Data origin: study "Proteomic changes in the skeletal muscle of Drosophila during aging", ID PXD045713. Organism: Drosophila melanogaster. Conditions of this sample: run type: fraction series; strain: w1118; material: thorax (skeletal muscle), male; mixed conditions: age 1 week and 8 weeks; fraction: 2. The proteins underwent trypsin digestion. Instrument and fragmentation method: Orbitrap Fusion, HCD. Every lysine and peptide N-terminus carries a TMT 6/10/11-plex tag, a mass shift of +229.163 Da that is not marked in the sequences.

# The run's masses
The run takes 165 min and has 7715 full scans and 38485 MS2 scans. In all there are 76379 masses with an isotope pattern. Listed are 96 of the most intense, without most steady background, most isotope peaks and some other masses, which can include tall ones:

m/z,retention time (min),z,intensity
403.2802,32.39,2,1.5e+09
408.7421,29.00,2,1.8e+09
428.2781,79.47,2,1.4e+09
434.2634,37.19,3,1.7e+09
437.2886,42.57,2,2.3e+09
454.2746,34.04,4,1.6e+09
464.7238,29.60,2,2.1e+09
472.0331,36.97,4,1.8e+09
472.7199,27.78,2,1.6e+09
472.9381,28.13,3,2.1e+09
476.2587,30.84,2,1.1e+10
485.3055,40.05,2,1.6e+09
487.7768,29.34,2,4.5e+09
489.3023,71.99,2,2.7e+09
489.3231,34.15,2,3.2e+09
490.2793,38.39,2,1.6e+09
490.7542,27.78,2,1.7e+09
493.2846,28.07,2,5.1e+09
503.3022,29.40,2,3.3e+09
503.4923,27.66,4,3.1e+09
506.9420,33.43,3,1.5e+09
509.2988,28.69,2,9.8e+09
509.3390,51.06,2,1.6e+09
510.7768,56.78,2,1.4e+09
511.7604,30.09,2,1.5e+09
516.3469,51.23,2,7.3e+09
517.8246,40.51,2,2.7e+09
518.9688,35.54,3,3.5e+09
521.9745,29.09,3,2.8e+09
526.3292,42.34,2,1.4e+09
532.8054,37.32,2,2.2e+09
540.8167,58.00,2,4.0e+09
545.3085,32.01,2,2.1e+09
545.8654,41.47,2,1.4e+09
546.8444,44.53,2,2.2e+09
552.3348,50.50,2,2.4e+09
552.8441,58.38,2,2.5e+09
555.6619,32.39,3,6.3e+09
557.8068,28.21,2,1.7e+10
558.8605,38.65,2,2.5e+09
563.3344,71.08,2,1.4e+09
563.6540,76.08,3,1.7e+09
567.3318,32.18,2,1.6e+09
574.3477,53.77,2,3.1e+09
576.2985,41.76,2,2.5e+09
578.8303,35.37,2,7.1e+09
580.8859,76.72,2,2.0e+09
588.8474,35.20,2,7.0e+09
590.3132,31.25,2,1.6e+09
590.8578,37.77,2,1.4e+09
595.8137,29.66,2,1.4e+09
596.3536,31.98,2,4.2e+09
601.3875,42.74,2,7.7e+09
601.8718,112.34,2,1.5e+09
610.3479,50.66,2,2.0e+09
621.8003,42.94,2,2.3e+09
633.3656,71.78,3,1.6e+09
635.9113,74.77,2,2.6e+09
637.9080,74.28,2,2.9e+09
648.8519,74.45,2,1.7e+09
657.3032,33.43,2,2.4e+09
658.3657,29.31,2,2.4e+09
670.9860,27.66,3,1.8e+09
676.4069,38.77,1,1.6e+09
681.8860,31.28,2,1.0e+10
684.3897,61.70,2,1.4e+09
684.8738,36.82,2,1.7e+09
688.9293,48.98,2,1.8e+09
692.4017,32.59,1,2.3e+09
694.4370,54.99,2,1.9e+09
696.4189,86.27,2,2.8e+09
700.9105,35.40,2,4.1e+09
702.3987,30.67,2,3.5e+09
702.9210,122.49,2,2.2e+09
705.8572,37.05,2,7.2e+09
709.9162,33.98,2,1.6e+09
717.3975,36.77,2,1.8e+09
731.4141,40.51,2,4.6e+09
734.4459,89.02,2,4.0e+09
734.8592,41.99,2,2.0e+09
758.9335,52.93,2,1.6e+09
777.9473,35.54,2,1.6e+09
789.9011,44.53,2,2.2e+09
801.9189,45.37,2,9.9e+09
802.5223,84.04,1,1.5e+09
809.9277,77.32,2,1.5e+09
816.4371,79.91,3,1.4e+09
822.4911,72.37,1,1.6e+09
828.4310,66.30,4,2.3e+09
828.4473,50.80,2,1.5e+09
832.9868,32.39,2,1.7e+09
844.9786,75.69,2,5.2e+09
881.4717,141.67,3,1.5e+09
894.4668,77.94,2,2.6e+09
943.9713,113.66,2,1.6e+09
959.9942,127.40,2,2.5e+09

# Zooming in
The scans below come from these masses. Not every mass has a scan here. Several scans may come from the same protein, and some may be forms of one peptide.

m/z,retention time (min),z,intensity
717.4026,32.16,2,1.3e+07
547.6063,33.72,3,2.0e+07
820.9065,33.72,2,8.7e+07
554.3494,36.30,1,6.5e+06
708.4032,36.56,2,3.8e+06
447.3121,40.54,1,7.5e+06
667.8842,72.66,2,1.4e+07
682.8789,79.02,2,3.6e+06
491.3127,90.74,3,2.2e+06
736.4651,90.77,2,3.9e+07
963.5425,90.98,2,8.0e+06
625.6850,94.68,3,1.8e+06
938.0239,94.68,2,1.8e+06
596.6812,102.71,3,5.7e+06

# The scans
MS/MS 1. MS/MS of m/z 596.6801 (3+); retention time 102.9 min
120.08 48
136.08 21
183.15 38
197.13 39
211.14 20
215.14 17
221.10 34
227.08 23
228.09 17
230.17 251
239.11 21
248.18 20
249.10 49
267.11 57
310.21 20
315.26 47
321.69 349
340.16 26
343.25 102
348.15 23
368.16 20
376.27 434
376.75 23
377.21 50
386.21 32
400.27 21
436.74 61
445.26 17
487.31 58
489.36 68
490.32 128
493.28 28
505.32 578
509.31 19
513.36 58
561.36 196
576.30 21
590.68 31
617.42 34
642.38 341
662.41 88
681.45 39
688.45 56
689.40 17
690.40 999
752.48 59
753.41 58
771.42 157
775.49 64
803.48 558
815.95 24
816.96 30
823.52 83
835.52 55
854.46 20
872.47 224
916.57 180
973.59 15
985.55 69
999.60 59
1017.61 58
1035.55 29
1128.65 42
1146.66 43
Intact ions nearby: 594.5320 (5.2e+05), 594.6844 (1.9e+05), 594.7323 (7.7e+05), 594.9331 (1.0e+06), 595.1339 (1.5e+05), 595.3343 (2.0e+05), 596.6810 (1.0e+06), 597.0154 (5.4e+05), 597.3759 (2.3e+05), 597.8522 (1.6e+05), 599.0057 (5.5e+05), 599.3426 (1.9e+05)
Identified fragments: y1+ +K (376.27); y2+ +E (505.32); y3+ +H (642.38); y3++ (321.69); y4+ +E (771.42); y4++ (386.21); y5+ +T (872.47); y5++ (436.74); y6+ +L (985.55); y6++ (493.28); b1+ +L (343.25); b2+ +F (490.32); b3+ +A (561.36); b4+ +E (690.40); b5+ +I (803.48); b6+ +L (916.57); b7+ +T (1017.61); b8+ +E (1146.66); y2-H2O+ (487.31); y4-H2O+ (753.41); y4-H2O++ (377.21); y5-H2O+ (854.46); b7-H2O+ (999.60); b8-H2O+ (1128.65); a1+ (315.26); a4+ (662.41); a5+ (775.49); precursor-H2O+++ (590.68); internal LT-H2O (197.13); internal LT (215.14); internal EH-CO (239.11); internal EH-H2O (249.10); internal EH (267.11); internal FAE (348.15); internal TEH (368.16); imm(F) (120.08); cleaved tag (230.17)
Call: LFAEILTEHEK
Estimated confidence: 0.99

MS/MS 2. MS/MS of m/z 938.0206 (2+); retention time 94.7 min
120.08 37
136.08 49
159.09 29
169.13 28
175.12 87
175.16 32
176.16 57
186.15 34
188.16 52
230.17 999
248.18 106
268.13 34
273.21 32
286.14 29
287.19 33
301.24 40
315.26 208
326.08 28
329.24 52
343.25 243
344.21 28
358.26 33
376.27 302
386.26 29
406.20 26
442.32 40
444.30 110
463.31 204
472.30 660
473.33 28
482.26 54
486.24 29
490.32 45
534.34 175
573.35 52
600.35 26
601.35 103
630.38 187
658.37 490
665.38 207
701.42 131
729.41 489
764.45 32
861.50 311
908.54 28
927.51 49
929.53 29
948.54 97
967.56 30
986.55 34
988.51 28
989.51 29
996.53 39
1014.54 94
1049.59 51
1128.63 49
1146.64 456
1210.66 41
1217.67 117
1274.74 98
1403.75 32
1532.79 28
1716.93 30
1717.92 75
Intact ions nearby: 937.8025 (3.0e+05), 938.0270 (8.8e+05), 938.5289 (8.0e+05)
Identified fragments: y1+ +K (376.27); y2+ +S (463.31); y3+ +A (534.34); y4+ +M (665.38); y5+ +V (764.45); y6+ +P (861.50); y7+ +S (948.54); y8+ +T (1049.59); y9+ +P (1146.64); y10+ +A (1217.67); y11+ +W (1403.75); y12+ +E (1532.79); b1+ +I (343.25); b2+ +E (472.30); b3+ +W (658.37); b4+ +A (729.41); b6+ +PT (927.51); b7+ +S (1014.54); b9+ +PV (1210.66); y1-H2O+ (358.26); y9-H2O+ (1128.63); b7-H2O+ (996.53); a1+ (315.26); a2+ (444.30); a3+ (630.38); a4+ (701.42); a7+ (986.55); internal PTS-H2O (268.13); internal PTS (286.14); internal PTSPV (482.26); internal PVMAS (486.24); imm(W) (159.09); cleaved tag (230.17)
Call: IEWAPTSPVMASK
Estimated confidence: 0.99

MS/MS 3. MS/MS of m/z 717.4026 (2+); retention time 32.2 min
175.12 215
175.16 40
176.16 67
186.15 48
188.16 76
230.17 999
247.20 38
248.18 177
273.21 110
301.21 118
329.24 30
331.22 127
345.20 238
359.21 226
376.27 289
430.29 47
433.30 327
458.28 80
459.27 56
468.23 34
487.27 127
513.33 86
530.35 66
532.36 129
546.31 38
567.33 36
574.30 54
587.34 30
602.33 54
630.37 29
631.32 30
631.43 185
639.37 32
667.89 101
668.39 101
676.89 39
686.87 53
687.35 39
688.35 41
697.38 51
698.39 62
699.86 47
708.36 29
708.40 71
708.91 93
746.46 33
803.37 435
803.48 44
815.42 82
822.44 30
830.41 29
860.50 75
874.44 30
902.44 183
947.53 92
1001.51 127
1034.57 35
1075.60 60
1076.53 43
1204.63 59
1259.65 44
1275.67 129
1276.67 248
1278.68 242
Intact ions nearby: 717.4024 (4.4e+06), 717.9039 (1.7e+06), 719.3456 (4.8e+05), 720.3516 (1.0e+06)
Identified fragments: y1+ +K (376.27); y2+ +G (433.30); y3+ +V (532.36); y4+ +V (631.43); y5+ +D (746.46); y6+ +G (803.48); y7+ +G (860.50); y8+ +S (947.53); y9+ +Q (1075.60); b1+ +E (359.21); b2+ +Q (487.27); b3+ +S (574.30); b4+ +G (631.32); b5+ +G (688.35); b6+ +D (803.37); b7+ +V (902.44); b8+ +V (1001.51); a1+ (331.22); a2+ (459.27); a3+ (546.31); a7+ (874.44); precursor-H2O++ (708.40); cleaved tag (230.17)
Call: EQSGGDVVGK
Estimated confidence: 0.99

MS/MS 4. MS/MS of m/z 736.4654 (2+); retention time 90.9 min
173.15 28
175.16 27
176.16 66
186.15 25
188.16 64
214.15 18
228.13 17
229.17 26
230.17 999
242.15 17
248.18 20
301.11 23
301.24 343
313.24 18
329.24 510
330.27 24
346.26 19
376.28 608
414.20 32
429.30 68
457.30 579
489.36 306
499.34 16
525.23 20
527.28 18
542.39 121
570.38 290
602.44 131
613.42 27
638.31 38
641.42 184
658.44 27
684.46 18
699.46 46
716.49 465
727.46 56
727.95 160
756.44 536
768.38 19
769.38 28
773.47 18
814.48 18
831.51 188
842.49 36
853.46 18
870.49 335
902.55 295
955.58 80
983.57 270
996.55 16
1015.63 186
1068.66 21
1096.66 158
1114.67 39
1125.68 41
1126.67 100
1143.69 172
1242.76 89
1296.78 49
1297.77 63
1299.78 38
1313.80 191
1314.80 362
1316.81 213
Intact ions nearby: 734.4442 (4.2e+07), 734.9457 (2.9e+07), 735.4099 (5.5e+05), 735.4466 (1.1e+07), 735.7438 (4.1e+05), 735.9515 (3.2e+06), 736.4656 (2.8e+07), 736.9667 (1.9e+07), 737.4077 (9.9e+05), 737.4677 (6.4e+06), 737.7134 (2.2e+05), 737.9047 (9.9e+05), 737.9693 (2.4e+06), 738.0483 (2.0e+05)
Identified fragments: y1+ +K (376.28); y2+ +L (489.36); y3+ +L (602.44); y4+ +N (716.49); y5+ +D (831.51); y6+ +A (902.55); y7+ +L (1015.63); y8+ +Q (1143.69); b1+ +V (329.24); b2+ +Q (457.30); b3+ +L (570.38); b4+ +A (641.42); b5+ +D (756.44); b6+ +N (870.49); b7+ +L (983.57); b8+ +L (1096.66); y4-NH3+ (699.46); y5-NH3+ (814.48); y8-H2O+ (1125.68); y8-NH3+ (1126.67); b6-NH3+ (853.46); a1+ (301.24); a2+ (429.30); a3+ (542.39); a4+ (613.42); a6+ (842.49); a7+ (955.58); a8+ (1068.66); precursor-H2O++ (727.46); precursor-NH3++ (727.95); internal QL-CO (214.15); internal NL (228.13); internal QL (242.15); internal ADN (301.11); internal LADN (414.20); cleaved tag (230.17)
Call: VQLADNLLK
Estimated confidence: 0.99

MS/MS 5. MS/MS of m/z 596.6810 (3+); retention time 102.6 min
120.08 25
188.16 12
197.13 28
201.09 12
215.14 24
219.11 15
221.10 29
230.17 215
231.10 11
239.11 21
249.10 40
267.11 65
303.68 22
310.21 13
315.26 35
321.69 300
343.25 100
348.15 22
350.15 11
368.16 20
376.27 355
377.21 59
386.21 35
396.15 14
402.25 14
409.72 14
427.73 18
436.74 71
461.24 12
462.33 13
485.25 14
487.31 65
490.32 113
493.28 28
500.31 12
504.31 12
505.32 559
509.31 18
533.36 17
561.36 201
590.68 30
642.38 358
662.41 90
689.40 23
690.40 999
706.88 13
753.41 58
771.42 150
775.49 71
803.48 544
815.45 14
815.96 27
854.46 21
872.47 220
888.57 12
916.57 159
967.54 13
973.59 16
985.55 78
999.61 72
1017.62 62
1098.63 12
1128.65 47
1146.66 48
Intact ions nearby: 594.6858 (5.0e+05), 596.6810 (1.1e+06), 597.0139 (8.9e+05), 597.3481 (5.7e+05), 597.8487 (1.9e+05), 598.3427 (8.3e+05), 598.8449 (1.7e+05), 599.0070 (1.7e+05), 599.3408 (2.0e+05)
The same precursor as scan 1 and at about the same time. Shared peaks include scan 1's y3+, y3++, y4+, y4++, y5+, y5++, y6+ and y6++.
Identified fragments: y1+ +K (376.27); y2+ +E (505.32); y3+ +H (642.38); y3++ (321.69); y4+ +E (771.42); y4++ (386.21); y5+ +T (872.47); y5++ (436.74); y6+ +L (985.55); y6++ (493.28); y7+ +I (1098.63); b1+ +L (343.25); b2+ +F (490.32); b3+ +A (561.36); b4+ +E (690.40); b5+ +I (803.48); b6+ +L (916.57); b7+ +T (1017.62); b8+ +E (1146.66); b10++ +HE (706.88); y2-H2O+ (487.31); y4-H2O+ (753.41); y4-H2O++ (377.21); y5-H2O+ (854.46); y5-H2O++ (427.73); y6-H2O+ (967.54); b7-H2O+ (999.61); b8-H2O+ (1128.65); a1+ (315.26); a2+ (462.33); a3+ (533.36); a4+ (662.41); a5+ (775.49); a6+ (888.57); precursor-H2O+++ (590.68); internal LT-H2O (197.13); internal AE (201.09); internal LT (215.14); internal FA (219.11); internal TE (231.10); internal EH-CO (239.11); internal EH-H2O (249.10); internal EH (267.11); internal FAE (348.15); internal TEH-H2O (350.15); internal TEH (368.16); internal EHE (396.15); internal FAEI (461.24); imm(F) (120.08); cleaved tag (230.17)
Call: LFAEILTEHEK
Estimated confidence: 0.99

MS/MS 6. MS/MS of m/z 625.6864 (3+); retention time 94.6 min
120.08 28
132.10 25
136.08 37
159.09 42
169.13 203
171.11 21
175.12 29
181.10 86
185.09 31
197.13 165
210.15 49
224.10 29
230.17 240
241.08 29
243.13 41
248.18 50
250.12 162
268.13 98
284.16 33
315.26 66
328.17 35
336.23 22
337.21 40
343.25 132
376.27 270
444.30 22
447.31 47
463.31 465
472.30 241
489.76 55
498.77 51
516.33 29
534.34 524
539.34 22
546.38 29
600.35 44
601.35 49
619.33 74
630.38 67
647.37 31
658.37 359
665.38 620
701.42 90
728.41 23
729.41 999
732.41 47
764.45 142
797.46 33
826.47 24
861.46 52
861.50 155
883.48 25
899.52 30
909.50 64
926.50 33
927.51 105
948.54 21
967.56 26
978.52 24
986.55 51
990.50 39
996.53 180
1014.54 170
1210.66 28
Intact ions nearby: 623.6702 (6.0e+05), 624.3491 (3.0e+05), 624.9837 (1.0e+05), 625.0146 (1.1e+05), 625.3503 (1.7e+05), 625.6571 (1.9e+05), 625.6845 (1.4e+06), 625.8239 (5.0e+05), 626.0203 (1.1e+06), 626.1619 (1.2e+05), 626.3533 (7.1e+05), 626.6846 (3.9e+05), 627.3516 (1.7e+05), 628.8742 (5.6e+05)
Same neutral mass as scan 2, in a different charge state and at about the same time. Recurring here: that scan's b9+, y1+, y2+, y3+, y4+, y5+, y6+ and y7+.
Identified fragments: y1+ +K (376.27); y2+ +S (463.31); y3+ +A (534.34); y4+ +M (665.38); y5+ +V (764.45); y6+ +P (861.50); y7+ +S (948.54); b1+ +I (343.25); b2+ +E (472.30); b3+ +W (658.37); b4+ +A (729.41); b5+ +P (826.47); b6+ +T (927.51); b7+ +S (1014.54); b9+ +PV (1210.66); y3-H2O+ (516.33); y4-H2O+ (647.37); b6-H2O+ (909.50); b7-H2O+ (996.53); a1+ (315.26); a2+ (444.30); a3+ (630.38); a4+ (701.42); a6+ (899.52); a7+ (986.55); internal PV-CO (169.13); internal SP (185.09); internal PV (197.13); internal SPV (284.16); internal PVM (328.17); imm(W) (159.09); cleaved tag (230.17)
Call: IEWAPTSPVMASK
Estimated confidence: 0.99

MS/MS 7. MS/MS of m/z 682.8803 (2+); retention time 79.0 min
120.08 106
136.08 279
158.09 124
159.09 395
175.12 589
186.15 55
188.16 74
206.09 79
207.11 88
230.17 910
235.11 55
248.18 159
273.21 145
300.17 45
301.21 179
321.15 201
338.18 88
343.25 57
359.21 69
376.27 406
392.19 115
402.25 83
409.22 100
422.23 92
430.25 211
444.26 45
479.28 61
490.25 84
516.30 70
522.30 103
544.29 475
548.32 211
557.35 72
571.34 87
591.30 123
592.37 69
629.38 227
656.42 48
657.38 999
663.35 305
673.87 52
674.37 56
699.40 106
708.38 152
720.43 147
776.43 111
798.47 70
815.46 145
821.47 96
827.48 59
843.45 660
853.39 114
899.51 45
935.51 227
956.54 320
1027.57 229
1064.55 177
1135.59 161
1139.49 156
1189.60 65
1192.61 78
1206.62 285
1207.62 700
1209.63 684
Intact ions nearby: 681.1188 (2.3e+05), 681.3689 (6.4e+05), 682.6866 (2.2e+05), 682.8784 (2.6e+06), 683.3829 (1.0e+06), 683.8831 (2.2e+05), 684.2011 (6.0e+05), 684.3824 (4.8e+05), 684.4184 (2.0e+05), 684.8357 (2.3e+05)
Identified fragments: y1+ +R (175.12); y2+ +Y (338.18); y3+ +A (409.22); y4+ +L (522.30); y5+ +W (708.38); y6+ +L (821.47); y7+ +N (935.51); y8+ +E (1064.55); b1+ +A (301.21); b2+ +E (430.25); b3+ +N (544.29); b4+ +L (657.38); b5+ +W (843.45); b6+ +L (956.54); b7+ +A (1027.57); y1-NH3+ (158.09); y2-NH3+ (321.15); y3-NH3+ (392.19); a1+ (273.21); a2+ (402.25); a3+ (516.30); a4+ (629.38); a5+ (815.46); precursor-H2O++ (673.87); precursor-NH3++ (674.37); internal AY-CO (207.11); internal AY (235.11); internal LW (300.17); imm(Y) (136.08); imm(W) (159.09); cleaved tag (230.17)
Call: AENLWLAYR
Estimated confidence: 0.99

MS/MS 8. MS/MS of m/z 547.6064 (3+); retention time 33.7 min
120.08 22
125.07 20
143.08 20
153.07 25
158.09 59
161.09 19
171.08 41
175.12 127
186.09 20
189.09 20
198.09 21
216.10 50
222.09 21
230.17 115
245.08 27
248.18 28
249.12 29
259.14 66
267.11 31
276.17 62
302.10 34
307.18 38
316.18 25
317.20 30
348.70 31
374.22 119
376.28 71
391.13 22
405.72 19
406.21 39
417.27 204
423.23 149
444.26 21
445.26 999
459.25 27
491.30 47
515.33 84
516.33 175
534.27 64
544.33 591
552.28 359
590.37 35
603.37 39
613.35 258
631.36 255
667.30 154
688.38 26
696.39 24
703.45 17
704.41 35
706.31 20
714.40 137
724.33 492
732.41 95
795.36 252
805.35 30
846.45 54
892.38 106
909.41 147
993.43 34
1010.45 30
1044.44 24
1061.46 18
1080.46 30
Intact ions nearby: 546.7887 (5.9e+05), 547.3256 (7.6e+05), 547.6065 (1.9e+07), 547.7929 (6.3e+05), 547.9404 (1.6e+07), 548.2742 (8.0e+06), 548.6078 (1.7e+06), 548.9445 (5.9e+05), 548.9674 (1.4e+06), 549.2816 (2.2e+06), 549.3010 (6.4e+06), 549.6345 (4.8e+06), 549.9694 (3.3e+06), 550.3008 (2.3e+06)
Identified fragments: y1+ +R (175.12); y2+ +T (276.17); y3+ +F (423.23); y4+ +E (552.28); y5+ +D (667.30); y6+ +G (724.33); y7+ +A (795.36); y8+ +N (909.41); y9+ +T (1010.45); b1+ +S (317.20); b2+ +G (374.22); b3+ +A (445.26); b4+ +V (544.33); b5+ +S (631.36); b6+ +T (732.41); b7+ +N (846.45); y1-NH3+ (158.09); y2-NH3+ (259.14); y3-NH3+ (406.21); y4-H2O+ (534.27); y6-H2O+ (706.31); y8-NH3+ (892.38); y9-NH3+ (993.43); y10-NH3+ (1080.46); b5-H2O+ (613.35); b6-H2O+ (714.40); a3+ (417.27); a4+ (516.33); a5+ (603.37); a6+ (704.41); internal ST-CO (161.09); internal ST-H2O (171.08); internal NA (186.09); internal ST (189.09); internal TN-H2O (198.09); internal TN (216.10); internal DE (245.08); internal FT (249.12); internal GDE (302.10); imm(F) (120.08); cleaved tag (230.17)
Call: SGAVSTNAGDEFTR
Estimated confidence: 0.99

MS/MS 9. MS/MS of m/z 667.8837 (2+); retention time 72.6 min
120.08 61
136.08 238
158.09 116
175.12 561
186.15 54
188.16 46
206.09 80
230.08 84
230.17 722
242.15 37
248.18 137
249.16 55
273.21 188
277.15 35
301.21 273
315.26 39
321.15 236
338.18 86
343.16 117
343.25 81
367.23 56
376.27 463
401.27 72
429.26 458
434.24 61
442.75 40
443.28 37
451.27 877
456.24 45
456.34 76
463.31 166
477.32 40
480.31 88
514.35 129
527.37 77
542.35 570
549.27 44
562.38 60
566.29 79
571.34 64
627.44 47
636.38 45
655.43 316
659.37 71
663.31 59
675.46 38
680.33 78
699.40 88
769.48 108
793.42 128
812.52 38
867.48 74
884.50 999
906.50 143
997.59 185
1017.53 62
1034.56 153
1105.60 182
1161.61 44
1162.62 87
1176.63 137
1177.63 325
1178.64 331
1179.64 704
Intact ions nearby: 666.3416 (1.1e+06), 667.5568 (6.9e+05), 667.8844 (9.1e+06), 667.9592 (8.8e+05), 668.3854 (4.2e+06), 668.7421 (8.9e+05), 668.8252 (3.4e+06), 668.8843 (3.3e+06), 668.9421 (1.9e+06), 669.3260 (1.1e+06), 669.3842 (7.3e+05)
Identified fragments: y1+ +R (175.12); y2+ +Y (338.18); y3+ +L (451.27); y4+ +D (566.29); y5+ +N (680.33); y6+ +I (793.42); y7+ +L (906.50); y8+ +Q (1034.56); b1+ +A (301.21); b2+ +Q (429.26); b3+ +L (542.35); b4+ +I (655.43); b5+ +N (769.48); b6+ +D (884.50); b7+ +L (997.59); y1-NH3+ (158.09); y2-NH3+ (321.15); y3-NH3+ (434.24); y4-NH3+ (549.27); y5-NH3+ (663.31); y8-NH3+ (1017.53); b6-NH3+ (867.48); a1+ (273.21); a2+ (401.27); a3+ (514.35); a4+ (627.44); precursor-NH3++ (659.37); internal ND (230.08); internal QL (242.15); internal LY-CO (249.16); internal LY (277.15); internal IND (343.16); internal LIND (456.24); imm(Y) (136.08); cleaved tag (230.17)
Call: AQLINDLYR
Estimated confidence: 0.99

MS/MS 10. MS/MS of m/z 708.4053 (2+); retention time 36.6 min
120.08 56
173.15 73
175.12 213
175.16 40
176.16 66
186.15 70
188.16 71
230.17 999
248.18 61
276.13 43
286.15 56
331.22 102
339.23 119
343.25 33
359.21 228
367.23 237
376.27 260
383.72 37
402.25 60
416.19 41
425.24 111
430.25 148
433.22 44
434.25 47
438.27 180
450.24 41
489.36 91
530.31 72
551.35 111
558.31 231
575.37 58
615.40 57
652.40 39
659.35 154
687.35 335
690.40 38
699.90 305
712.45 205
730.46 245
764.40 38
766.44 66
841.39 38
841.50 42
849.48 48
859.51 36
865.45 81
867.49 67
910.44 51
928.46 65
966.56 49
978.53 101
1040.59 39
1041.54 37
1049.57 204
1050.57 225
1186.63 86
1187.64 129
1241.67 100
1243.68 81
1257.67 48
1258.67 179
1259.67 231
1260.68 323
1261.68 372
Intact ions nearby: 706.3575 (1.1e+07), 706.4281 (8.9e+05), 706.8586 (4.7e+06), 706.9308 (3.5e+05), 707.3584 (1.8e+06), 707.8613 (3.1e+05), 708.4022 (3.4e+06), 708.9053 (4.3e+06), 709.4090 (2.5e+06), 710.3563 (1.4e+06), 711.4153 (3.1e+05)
Identified fragments: y1+ +R (175.12); y3+ +FQ (450.24); y6+ +NTV (764.40); y7+ +T (865.45); y8+ +L (978.53); y9+ +A (1049.57); b1+ +H (367.23); b2+ +A (438.27); b3+ +L (551.35); b4+ +T (652.40); b5+ +N (766.44); b5++ (383.72); b6+ +T (867.49); b6++ (434.25); b7+ +V (966.56); b9+ +FQ (1241.67); y2-NH3+ (286.15); y3-NH3+ (433.22); b6-H2O+ (849.48); b6-H2O++ (425.24); a1+ (339.23); imm(F) (120.08); cleaved tag (230.17); y9+ iso1 (1050.57)
Call: HALTNTVFQR
Estimated confidence: 0.90

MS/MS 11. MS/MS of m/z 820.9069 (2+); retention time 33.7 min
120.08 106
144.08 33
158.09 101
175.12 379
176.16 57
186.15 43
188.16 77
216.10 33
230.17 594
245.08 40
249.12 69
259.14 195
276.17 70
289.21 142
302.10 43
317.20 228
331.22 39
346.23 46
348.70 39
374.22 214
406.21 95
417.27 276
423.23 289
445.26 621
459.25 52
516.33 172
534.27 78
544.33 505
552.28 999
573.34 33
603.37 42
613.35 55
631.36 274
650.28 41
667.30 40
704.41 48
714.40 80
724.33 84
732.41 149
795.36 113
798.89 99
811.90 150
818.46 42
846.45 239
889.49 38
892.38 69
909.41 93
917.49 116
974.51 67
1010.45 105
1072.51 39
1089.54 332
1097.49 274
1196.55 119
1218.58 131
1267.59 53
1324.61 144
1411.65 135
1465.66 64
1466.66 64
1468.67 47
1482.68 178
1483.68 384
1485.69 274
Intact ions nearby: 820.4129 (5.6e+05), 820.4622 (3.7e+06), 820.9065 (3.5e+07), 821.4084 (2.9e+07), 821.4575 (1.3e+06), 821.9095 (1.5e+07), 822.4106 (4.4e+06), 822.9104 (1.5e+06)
The same neutral mass as scan 8, at another charge and at about the same time. Recurring here: that scan's y2+, y3+, y4+, y5+, y6+, y7+, y8+ and y9+.
Identified fragments: y1+ +R (175.12); y2+ +T (276.17); y3+ +F (423.23); y4+ +E (552.28); y5+ +D (667.30); y6+ +G (724.33); y7+ +A (795.36); y8+ +N (909.41); y9+ +T (1010.45); y10+ +S (1097.49); y11+ +V (1196.55); y12+ +A (1267.59); y13+ +G (1324.61); b1+ +S (317.20); b2+ +G (374.22); b3+ +A (445.26); b4+ +V (544.33); b5+ +S (631.36); b6+ +T (732.41); b7+ +N (846.45); b8+ +A (917.49); b9+ +G (974.51); b10+ +D (1089.54); b11+ +E (1218.58); y1-NH3+ (158.09); y2-NH3+ (259.14); y3-NH3+ (406.21); y4-H2O+ (534.27); y5-NH3+ (650.28); y8-NH3+ (892.38); b5-H2O+ (613.35); b6-H2O+ (714.40); b10-NH3+ (1072.51); a1+ (289.21); a2+ (346.23); a3+ (417.27); a4+ (516.33); a5+ (603.37); a6+ (704.41); a7+ (818.46); a8+ (889.49); precursor-H2O++ (811.90); internal TN (216.10); internal DE (245.08); internal FT (249.12); internal GDE (302.10); imm(F) (120.08); cleaved tag (230.17)
Call: SGAVSTNAGDEFTR
Estimated confidence: 0.99

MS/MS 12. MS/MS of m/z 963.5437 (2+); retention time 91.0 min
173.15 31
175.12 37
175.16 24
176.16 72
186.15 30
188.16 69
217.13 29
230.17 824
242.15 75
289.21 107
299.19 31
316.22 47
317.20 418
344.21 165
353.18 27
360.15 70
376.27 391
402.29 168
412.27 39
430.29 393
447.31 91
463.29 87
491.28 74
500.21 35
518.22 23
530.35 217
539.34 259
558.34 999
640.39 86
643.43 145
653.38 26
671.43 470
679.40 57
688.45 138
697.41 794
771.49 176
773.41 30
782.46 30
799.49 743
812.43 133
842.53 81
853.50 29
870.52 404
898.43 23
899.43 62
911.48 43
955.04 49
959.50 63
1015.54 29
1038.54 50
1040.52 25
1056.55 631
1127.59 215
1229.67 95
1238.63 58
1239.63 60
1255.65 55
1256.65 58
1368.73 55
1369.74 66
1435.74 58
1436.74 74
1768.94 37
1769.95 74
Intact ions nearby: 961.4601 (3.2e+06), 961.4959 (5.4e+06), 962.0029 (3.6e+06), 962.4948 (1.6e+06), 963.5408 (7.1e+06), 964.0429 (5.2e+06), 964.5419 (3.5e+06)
Identified fragments: y1+ +K (376.27); y2+ +Y (539.34); y3+ +T (640.39); y4+ +G (697.41); y5+ +D (812.43); y6+ +F (959.50); y7+ +P (1056.55); y8+ +A (1127.59); y9+ +Q (1255.65); y10+ +L (1368.73); b1+ +S (317.20); b2+ +L (430.29); b3+ +Q (558.34); b4+ +L (671.43); b5+ +Q (799.49); b6+ +A (870.52); b9+ +PFD (1229.67); y4-H2O+ (679.40); y7-H2O+ (1038.54); y9-NH3+ (1238.63); b2-H2O+ (412.27); b5-NH3+ (782.46); b6-NH3+ (853.50); b11-H2O+ (1369.74); a1+ (289.21); a2+ (402.29); a3+ (530.35); a4+ (643.43); a5+ (771.49); a6+ (842.53); internal LQ (242.15); internal PFD (360.15); internal PFDGT (518.22); cleaved tag (230.17); y9-NH3+ iso1 (1239.63); y9+ iso1 (1256.65)
Call: SLQLQAPFDGTYK
Estimated confidence: 0.99

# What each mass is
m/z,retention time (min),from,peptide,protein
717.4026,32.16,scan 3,EQSGGDVVGK,XNP
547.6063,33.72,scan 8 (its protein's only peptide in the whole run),SGAVSTNAGDEFTR,Cyp4e2 (rests on one peptide)
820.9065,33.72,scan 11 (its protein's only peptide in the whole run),SGAVSTNAGDEFTR,Cyp4e2 (rests on one peptide)
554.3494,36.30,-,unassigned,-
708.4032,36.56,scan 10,HALTNTVFQR,Aminopeptidase (Q8MRN5)
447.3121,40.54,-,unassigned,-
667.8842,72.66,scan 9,AQLINDLYR,Aminopeptidase (Q8MRN5)
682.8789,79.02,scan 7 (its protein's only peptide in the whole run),AENLWLAYR,ldd (rests on one peptide)
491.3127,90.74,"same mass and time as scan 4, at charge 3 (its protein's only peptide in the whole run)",VQLADNLLK,CIAPIN1 (rests on one peptide)
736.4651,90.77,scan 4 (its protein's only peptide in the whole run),VQLADNLLK,CIAPIN1 (rests on one peptide)
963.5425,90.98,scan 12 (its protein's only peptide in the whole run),SLQLQAPFDGTYK,VhaAC45 (rests on one peptide)
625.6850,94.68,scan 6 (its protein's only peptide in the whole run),IEWAPTSPVMASK,Cyp6w1 (rests on one peptide)
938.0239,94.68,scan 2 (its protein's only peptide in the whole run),IEWAPTSPVMASK,Cyp6w1 (rests on one peptide)
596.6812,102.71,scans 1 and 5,LFAEILTEHEK,XNP

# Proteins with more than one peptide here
- Scans 1, 3 and 5: 2 peptides of Transcriptional regulator ATRX homolog (XNP, Q9GQN5). These scans cover residues 752-761 and 1108-1118 of its 1311 residues.
- Scans 9 and 10: 2 peptides of Aminopeptidase (CG5839, Q8MRN5). These scans cover residues 453-462 and 626-634 of its 952 residues.